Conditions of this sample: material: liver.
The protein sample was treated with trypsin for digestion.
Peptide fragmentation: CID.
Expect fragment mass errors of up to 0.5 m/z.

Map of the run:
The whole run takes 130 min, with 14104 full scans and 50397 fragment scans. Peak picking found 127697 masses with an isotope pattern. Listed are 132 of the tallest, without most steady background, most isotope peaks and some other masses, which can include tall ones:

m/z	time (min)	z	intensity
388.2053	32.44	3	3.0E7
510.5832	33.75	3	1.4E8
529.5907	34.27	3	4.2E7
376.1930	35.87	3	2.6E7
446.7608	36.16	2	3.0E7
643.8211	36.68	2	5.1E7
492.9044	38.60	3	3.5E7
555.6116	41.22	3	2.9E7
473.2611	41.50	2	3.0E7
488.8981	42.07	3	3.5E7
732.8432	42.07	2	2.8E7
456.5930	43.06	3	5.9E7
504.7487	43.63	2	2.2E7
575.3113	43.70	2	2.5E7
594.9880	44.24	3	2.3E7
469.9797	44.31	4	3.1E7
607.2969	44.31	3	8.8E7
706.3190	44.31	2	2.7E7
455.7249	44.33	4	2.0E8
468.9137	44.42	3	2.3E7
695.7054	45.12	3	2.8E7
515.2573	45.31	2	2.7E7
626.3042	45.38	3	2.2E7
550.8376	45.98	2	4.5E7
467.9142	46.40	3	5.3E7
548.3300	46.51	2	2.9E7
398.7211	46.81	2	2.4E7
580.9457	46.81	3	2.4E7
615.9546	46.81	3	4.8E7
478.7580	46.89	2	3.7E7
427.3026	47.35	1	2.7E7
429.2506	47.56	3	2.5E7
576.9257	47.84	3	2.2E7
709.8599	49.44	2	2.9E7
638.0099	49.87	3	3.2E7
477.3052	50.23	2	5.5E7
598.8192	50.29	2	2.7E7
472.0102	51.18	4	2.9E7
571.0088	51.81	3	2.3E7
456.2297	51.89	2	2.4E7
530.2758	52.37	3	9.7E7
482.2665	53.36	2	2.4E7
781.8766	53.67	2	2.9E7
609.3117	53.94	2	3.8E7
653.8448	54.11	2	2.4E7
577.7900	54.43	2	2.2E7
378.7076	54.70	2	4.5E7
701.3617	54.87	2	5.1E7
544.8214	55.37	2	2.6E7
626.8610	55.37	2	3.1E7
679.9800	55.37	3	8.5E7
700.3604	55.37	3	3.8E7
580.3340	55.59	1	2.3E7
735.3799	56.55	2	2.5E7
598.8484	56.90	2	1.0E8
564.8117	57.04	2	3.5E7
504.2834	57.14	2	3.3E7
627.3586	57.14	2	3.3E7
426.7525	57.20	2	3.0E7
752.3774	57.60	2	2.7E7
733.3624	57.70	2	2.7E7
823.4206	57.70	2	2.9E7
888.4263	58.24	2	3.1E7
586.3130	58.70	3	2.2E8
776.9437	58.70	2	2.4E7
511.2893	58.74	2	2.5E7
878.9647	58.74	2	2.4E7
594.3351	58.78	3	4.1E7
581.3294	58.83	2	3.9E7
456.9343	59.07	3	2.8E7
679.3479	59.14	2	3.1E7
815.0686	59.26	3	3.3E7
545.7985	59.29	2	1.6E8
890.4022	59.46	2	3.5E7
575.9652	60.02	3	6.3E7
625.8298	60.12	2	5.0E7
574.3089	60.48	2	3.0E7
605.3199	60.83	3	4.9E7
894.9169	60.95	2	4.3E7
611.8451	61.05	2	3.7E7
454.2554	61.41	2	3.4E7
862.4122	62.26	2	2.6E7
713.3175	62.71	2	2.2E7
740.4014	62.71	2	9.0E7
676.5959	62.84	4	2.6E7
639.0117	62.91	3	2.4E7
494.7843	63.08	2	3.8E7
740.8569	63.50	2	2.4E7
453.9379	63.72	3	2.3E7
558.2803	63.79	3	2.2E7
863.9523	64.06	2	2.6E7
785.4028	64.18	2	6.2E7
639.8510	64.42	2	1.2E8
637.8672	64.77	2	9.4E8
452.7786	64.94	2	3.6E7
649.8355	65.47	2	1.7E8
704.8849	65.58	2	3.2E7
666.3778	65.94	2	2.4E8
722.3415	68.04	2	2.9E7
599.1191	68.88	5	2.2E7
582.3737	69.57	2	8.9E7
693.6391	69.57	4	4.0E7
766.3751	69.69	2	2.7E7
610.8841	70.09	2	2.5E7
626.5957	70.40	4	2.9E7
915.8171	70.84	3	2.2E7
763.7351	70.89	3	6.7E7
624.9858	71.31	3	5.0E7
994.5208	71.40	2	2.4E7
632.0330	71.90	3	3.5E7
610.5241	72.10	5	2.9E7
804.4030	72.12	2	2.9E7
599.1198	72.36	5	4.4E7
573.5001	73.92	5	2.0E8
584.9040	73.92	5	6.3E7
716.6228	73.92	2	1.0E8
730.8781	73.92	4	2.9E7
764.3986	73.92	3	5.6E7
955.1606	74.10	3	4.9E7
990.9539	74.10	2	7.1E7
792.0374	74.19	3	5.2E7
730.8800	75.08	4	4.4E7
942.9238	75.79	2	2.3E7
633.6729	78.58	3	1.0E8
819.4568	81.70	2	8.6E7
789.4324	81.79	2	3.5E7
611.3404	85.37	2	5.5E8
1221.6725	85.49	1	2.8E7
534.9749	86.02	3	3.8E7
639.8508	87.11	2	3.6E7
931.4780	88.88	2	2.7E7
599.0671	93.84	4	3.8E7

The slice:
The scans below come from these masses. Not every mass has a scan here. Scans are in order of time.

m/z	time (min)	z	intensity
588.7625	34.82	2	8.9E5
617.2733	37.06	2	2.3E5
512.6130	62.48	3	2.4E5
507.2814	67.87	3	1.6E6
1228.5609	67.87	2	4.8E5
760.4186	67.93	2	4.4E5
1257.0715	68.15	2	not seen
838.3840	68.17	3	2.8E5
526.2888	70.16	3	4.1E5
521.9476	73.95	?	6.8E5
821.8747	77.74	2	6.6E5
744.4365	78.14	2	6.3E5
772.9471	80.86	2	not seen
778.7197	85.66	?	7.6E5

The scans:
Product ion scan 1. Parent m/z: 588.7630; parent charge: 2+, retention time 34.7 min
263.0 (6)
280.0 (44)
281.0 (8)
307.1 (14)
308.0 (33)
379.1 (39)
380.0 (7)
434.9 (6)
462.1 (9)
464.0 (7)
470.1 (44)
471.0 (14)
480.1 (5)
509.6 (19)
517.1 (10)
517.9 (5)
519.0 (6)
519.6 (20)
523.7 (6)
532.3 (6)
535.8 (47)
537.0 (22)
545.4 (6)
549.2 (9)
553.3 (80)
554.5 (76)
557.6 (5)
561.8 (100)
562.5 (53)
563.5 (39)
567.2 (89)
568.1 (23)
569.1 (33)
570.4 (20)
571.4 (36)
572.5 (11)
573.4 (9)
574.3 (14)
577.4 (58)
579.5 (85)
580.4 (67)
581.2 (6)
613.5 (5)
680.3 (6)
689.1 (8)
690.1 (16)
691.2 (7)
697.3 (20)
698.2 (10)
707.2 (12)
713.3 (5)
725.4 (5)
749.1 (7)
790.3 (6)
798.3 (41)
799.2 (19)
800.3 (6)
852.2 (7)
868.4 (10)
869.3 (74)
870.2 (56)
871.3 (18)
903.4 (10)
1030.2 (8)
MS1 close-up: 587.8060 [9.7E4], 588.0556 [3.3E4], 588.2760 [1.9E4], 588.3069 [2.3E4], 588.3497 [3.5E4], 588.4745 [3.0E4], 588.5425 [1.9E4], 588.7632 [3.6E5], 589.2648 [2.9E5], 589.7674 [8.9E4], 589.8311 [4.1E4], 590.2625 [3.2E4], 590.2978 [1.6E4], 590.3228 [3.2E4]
Ions assigned:
| m/z | ion |
|---|---|
| 280.0 | a2 |
| 307.1 | y2 |
| 308.0 | b2 |
| 379.1 | b3 |
| 380.0 | b3 isotope |
| 462.1 | b4-H2O |
| 470.1 | y3 |
| 471.0 | y3 isotope |
| 480.1 | b4 |
| 569.1 | y4 |
| 579.5 | precursor-H2O^2 |
| 680.3 | y5-NH3 |
| 689.1 | b6-H2O |
| 697.3 | y5 |
| 698.2 | y5 isotope |
| 707.2 | b6 |
| 798.3 | y6 |
| 799.2 | y6 isotope |
| 869.3 | y7 |
| 1030.2 | b8 |
Sequences that fit:
#1 C(+57.02)FATQVYC(+57.02)K | 99%

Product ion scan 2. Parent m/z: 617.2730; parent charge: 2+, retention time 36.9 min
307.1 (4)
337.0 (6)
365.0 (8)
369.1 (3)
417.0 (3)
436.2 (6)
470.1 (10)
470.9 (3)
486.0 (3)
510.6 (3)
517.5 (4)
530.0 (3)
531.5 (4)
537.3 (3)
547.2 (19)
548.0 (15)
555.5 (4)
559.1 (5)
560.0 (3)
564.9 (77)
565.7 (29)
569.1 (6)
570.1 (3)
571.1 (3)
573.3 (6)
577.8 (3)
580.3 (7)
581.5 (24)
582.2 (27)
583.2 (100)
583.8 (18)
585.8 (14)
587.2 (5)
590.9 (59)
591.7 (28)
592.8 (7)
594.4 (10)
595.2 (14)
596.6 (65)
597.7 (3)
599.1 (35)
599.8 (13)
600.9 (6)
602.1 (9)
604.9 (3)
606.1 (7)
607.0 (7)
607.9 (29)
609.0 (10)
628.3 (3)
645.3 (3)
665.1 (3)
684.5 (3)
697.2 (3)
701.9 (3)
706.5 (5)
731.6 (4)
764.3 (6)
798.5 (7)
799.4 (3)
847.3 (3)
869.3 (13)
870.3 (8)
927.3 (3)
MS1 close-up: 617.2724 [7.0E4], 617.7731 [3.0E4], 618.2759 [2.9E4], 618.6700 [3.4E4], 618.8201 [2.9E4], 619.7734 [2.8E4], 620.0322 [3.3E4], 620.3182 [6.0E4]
Ions assigned:
| m/z | ion |
|---|---|
| 307.1 | y2 |
| 337.0 | a2 |
| 365.0 | b2 |
| 470.1 | y3 |
| 470.9 | y3 isotope |
| 569.1 | y4 |
| 570.1 | y4 isotope |
| 665.1 | b5 |
| 697.2 | y5 |
| 764.3 | b6 |
| 869.3 | y7 |
| 870.3 | y7 isotope |
| 927.3 | b7 |
Sequences that fit:
#1 (+57.02)-C(+57.02)FATQVYC(+57.02)K | 40%
#2 other | 60%

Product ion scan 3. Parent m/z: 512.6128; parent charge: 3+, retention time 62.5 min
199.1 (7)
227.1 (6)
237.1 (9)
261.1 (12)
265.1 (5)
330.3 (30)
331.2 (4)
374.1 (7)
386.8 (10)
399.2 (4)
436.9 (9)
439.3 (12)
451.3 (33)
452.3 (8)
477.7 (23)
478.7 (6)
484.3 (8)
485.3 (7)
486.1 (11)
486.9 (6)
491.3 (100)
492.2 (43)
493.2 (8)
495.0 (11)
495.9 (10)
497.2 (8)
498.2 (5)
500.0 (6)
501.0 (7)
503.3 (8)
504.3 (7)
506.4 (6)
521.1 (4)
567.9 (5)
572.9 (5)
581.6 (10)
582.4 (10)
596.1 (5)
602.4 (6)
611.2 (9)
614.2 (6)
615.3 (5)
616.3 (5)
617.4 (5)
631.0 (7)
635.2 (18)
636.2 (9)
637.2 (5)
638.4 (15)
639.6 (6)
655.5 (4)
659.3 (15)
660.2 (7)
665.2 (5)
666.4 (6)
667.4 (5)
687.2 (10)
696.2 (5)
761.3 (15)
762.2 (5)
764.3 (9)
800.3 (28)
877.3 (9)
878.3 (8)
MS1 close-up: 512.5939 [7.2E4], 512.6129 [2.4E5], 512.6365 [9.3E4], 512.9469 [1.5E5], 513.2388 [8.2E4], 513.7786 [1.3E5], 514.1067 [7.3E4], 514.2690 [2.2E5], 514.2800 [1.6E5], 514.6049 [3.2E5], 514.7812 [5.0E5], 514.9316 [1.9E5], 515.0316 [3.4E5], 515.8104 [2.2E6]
Ions assigned:
| m/z | ion |
|---|---|
| 261.1 | y3 |
| 330.3 | b5^2 |
| 386.8 | b6^2 |
| 399.2 | b3 |
| 439.3 | y8^2 |
| 451.3 | b7^2 |
| 521.1 | y5 |
| 581.6 | b9^2 |
| 635.2 | y6 |
| 636.2 | y6 isotope |
| 638.4 | b10^2 |
| 659.3 | b5 |
| 660.2 | b5 isotope |
| 764.3 | y7 |
| 877.3 | y8 |
Sequences that fit:
#1 RELLM(+15.99)LENFIGGK | 99%

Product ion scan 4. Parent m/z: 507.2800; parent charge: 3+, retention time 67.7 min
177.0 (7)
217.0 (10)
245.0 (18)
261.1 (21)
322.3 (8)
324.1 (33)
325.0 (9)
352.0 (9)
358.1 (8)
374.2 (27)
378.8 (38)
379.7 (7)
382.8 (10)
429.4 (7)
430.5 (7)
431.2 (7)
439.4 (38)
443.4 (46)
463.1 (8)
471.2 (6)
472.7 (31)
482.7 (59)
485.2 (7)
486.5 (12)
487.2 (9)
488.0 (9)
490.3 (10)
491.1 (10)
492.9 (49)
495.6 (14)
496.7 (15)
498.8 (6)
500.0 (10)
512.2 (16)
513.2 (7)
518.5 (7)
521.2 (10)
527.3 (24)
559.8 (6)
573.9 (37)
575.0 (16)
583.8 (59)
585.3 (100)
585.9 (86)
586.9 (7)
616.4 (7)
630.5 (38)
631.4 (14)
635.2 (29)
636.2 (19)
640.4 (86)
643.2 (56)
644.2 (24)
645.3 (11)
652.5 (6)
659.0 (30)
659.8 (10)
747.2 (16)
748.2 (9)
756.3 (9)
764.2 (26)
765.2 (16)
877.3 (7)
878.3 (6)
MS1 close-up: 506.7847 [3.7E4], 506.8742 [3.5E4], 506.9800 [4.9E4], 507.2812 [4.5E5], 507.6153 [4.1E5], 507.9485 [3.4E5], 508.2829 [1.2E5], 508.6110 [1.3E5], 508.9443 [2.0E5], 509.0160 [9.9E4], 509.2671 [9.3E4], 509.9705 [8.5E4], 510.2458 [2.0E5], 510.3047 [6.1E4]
Against scan 3, the neutral mass is about 16.00 Da lighter. Recurring here: that scan's y3, y5, y6, y7, y8 and y8^2. Moved by the same mass, divided by the ion's charge: that scan's b5 to 643.2, b5^2 to 322.3, b6^2 to 378.8, b7^2 to 443.4, b9^2 to 573.9.
Ions assigned:
| m/z | ion |
|---|---|
| 261.1 | y3 |
| 322.3 | b5^2 |
| 374.2 | y4 |
| 378.8 | b6^2 |
| 382.8 | y7^2 |
| 439.4 | y8^2 |
| 443.4 | b7^2 |
| 500.0 | b8^2 |
| 512.2 | b4 |
| 513.2 | b4 isotope |
| 521.2 | y5 |
| 573.9 | b9^2 |
| 630.5 | b10^2 |
| 635.2 | y6 |
| 643.2 | b5 |
| 644.2 | b5 isotope |
| 659.0 | b11^2 |
| 747.2 | y7-NH3 |
| 748.2 | y7-NH3 isotope |
| 756.3 | b6 |
| 764.2 | y7 |
| 765.2 | y7 isotope |
| 877.3 | y8 |
Sequences that fit:
#1 RELLMLENFIGGK | 99%

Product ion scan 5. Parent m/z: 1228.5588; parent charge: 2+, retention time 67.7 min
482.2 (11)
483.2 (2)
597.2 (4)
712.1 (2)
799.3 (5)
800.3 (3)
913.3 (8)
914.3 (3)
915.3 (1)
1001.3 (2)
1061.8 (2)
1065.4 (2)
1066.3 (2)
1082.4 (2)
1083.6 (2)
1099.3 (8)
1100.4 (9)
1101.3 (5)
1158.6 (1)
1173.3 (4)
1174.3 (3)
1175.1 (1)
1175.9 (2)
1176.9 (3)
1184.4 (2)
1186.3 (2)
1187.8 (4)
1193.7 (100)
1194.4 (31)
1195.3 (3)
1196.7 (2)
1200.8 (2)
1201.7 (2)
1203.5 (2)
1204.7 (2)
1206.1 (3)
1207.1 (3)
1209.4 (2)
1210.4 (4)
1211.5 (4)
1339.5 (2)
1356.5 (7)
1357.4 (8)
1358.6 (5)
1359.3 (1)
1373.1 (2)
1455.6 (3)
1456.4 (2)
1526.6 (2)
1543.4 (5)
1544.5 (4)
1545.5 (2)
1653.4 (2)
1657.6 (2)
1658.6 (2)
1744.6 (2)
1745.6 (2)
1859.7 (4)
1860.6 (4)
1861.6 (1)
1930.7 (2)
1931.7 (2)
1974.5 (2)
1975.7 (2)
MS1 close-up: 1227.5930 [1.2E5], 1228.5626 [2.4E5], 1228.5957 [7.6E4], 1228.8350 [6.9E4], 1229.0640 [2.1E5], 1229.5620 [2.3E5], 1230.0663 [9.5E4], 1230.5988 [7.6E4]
Ions assigned:
| m/z | ion |
|---|---|
| 482.2 | y4 |
| 483.2 | y4 isotope |
| 799.3 | y7 |
| 800.3 | y7 isotope |
| 913.3 | y8 |
| 914.3 | y8 isotope |
| 1001.3 | b10 |
| 1099.3 | y9 |
| 1100.4 | b11 |
| 1101.3 | b11 isotope |
| 1210.4 | y10-NH3 |
| 1356.5 | y11 |
| 1357.4 | b13 |
| 1358.6 | b13 isotope |
| 1455.6 | y12 |
| 1456.4 | y12 isotope |
| 1657.6 | b15 |
| 1658.6 | b15 isotope |
Sequences that fit:
#1 AALAQAADC(+57.02)EVEQWNSDDPIPR | 99%

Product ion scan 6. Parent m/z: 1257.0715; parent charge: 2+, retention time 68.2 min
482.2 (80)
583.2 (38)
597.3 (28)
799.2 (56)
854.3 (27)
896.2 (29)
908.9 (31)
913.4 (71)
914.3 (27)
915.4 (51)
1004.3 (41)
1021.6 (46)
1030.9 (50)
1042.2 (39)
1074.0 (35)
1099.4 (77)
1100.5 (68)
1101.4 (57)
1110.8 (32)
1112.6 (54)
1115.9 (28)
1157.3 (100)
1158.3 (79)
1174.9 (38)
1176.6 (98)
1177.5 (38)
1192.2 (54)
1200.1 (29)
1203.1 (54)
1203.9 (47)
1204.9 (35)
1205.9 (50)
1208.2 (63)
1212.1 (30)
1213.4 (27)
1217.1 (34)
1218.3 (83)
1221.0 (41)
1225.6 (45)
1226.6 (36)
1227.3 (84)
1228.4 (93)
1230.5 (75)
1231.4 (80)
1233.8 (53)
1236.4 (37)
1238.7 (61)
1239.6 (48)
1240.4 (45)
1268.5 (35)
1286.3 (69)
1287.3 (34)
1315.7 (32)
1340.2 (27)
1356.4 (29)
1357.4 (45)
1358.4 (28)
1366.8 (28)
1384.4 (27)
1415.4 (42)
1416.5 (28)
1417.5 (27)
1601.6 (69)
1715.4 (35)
Ions assigned: none made
Sequences that fit: no confident match

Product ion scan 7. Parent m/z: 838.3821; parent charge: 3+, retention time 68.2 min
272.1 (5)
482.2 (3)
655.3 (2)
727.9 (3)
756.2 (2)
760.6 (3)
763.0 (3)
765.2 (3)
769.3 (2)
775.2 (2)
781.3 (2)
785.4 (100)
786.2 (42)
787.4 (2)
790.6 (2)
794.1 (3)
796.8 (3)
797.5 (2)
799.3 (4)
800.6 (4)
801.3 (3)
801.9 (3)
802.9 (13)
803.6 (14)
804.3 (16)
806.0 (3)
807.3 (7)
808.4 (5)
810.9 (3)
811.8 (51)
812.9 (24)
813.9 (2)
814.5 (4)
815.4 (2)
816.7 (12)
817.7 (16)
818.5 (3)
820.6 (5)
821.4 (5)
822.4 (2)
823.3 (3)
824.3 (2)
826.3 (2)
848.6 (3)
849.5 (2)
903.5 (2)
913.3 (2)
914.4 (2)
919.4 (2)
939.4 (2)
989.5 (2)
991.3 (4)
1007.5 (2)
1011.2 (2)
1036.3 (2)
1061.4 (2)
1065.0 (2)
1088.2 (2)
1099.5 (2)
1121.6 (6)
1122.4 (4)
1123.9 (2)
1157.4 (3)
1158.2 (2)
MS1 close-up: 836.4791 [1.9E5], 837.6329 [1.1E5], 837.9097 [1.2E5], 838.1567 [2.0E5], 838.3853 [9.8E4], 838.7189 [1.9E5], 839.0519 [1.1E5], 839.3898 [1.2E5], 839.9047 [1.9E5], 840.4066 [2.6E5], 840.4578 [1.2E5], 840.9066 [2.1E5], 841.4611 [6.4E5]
Ions assigned:
| m/z | ion |
|---|---|
| 272.1 | y2 |
| 482.2 | y4 |
| 769.3 | b8 |
| 781.3 | y7-H2O |
| 799.3 | y7 |
| 913.3 | y8 |
| 1099.5 | y9 |
Sequences that fit:
#1 (+57.02)-AALAQAADC(+57.02)EVEQWNSDDPIPR | 30%
#2 other | 70%

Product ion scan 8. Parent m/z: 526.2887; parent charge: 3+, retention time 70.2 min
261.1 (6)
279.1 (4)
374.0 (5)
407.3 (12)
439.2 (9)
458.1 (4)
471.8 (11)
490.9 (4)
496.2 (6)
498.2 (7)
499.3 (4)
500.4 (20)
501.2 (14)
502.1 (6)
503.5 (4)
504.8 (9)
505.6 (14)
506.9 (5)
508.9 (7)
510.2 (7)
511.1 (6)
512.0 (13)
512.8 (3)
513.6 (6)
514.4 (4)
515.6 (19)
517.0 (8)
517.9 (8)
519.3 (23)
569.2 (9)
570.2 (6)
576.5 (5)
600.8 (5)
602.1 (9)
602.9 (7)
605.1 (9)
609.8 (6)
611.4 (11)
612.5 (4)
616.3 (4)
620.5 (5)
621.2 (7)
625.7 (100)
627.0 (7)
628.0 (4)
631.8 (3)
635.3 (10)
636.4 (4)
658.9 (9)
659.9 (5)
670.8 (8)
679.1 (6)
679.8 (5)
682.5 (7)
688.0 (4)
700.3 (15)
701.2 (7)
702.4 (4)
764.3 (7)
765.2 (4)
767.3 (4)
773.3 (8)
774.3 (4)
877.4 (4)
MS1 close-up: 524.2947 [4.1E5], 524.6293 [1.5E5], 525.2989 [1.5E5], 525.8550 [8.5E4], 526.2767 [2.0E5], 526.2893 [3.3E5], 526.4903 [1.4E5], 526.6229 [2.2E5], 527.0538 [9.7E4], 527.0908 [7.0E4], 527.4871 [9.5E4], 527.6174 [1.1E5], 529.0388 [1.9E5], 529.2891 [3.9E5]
Compared with scan 4, this peptide measures about 57.03 Da heavier. The peaks in common include that scan's y6, y7 and y8. Shifted by that mass, divided by the ion's charge: that scan's b4 to 569.2, b5 to 700.3, b6^2 to 407.3, b7^2 to 471.8, b9^2 to 602.1.
Ions assigned:
| m/z | ion |
|---|---|
| 407.3 | b6^2 |
| 439.2 | y8^2 or b3-NH3 |
| 471.8 | b7^2 |
| 504.8 | y9^2 |
| 569.2 | b4 |
| 602.1 | b9^2 |
| 635.3 | y6 |
| 636.4 | y6 isotope |
| 658.9 | b10^2 |
| 700.3 | b5 |
| 701.2 | b5 isotope |
| 764.3 | y7 |
| 765.2 | y7 isotope |
| 877.4 | y8 |
Sequences that fit:
#1 (+57.02)-RELLMLENFIGGK | 65%
#2 other | 35%

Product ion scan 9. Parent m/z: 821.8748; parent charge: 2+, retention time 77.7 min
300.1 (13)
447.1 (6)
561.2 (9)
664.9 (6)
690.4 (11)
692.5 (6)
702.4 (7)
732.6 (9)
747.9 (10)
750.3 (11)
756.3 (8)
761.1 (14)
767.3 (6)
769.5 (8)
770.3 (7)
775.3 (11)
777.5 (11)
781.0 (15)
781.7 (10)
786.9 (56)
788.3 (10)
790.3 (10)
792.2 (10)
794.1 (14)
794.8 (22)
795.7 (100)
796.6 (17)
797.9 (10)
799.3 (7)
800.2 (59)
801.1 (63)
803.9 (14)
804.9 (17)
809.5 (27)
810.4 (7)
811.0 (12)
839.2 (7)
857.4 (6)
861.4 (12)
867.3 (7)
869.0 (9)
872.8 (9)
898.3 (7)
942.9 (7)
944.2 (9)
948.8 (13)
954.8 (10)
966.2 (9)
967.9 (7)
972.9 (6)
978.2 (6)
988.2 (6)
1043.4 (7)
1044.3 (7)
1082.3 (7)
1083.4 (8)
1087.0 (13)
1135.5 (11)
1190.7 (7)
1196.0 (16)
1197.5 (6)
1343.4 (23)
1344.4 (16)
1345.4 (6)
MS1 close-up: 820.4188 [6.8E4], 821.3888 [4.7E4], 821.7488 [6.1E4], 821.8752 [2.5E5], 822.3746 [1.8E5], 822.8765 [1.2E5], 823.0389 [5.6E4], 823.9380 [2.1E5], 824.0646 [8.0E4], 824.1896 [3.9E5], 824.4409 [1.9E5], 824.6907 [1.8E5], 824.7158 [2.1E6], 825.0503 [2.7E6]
Ions assigned:
| m/z | ion |
|---|---|
| 300.1 | b2 |
| 447.1 | b3 |
| 561.2 | y4 |
| 690.4 | y5 |
| 1082.3 | b8 |
| 1343.4 | y10 |
| 1344.4 | y10 isotope |
Sequences that fit:
#1 (+57.02)-IEFDDFEEC(+57.02)LLR | 35%
#2 other | 65%

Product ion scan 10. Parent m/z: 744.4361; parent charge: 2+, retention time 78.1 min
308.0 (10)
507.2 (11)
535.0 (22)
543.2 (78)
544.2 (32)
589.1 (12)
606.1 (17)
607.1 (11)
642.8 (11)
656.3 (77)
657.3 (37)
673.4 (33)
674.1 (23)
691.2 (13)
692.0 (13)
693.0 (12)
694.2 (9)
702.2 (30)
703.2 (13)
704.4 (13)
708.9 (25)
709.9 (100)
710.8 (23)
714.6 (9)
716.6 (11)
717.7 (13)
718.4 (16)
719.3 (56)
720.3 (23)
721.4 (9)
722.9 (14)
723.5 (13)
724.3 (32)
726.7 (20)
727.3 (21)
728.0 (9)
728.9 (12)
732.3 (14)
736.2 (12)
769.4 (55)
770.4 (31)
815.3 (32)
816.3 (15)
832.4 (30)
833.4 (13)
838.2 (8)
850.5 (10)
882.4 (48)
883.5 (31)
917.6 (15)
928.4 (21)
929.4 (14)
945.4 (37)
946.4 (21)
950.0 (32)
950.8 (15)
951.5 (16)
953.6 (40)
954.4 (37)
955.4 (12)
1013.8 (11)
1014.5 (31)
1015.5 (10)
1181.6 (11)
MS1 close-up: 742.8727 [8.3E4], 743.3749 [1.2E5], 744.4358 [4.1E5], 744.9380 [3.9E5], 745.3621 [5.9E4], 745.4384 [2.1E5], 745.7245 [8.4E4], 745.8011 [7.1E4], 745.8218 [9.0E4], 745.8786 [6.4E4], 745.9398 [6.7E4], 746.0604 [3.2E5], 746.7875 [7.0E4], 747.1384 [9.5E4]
Ions assigned:
| m/z | ion |
|---|---|
| 308.0 | b2 |
| 507.2 | a4 |
| 535.0 | b4 |
| 543.2 | y5 |
| 544.2 | y5 isotope |
| 589.1 | b5-NH3 |
| 606.1 | b5 |
| 656.3 | y6 |
| 657.3 | y6 isotope |
| 719.3 | b6 |
| 720.3 | b6 isotope |
| 769.4 | y7 |
| 770.4 | y7 isotope |
| 832.4 | b7 |
| 833.4 | b7 isotope |
| 882.4 | y8 |
| 883.5 | y8 isotope |
| 928.4 | b8-NH3 |
| 929.4 | b8-NH3 isotope |
| 945.4 | b8 |
| 946.4 | b8 isotope |
| 953.6 | y9 |
Sequences that fit:
#1 FC(+57.02)NLALLLPVVTK | 99%

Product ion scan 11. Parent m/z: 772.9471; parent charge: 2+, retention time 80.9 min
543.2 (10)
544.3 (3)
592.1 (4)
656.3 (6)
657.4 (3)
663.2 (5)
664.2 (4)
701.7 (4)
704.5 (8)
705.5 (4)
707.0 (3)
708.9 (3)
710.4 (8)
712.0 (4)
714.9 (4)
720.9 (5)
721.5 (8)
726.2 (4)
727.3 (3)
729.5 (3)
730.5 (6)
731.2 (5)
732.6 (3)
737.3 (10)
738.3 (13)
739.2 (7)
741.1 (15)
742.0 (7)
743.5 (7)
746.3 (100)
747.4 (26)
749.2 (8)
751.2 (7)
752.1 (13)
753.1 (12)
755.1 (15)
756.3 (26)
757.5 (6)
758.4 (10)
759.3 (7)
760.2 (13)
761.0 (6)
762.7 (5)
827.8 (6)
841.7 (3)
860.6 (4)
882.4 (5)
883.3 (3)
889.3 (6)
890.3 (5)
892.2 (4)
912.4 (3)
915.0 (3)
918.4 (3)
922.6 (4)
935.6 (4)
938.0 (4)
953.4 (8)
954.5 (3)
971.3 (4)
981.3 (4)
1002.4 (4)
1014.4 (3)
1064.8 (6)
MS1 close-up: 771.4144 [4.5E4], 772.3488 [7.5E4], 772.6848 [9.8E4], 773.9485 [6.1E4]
Ions assigned: none made
Sequences that fit: unknown

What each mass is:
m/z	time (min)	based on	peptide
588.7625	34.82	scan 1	C(+57.02)FATQVYC(+57.02)K
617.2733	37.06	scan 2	(+57.02)-C(+57.02)FATQVYC(+57.02)K (only a guess)
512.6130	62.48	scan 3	RELLM(+15.99)LENFIGGK
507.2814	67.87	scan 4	RELLMLENFIGGK
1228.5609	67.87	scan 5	AALAQAADC(+57.02)EVEQWNSDDPIPR
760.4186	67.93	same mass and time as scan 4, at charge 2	RELLMLENFIGGK
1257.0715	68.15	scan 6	unknown
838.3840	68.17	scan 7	(+57.02)-AALAQAADC(+57.02)EVEQWNSDDPIPR (only a guess)
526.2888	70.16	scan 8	(+57.02)-RELLMLENFIGGK (uncertain)
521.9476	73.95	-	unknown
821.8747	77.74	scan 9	(+57.02)-IEFDDFEEC(+57.02)LLR (only a guess)
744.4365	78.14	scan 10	FC(+57.02)NLALLLPVVTK
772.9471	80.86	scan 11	unknown
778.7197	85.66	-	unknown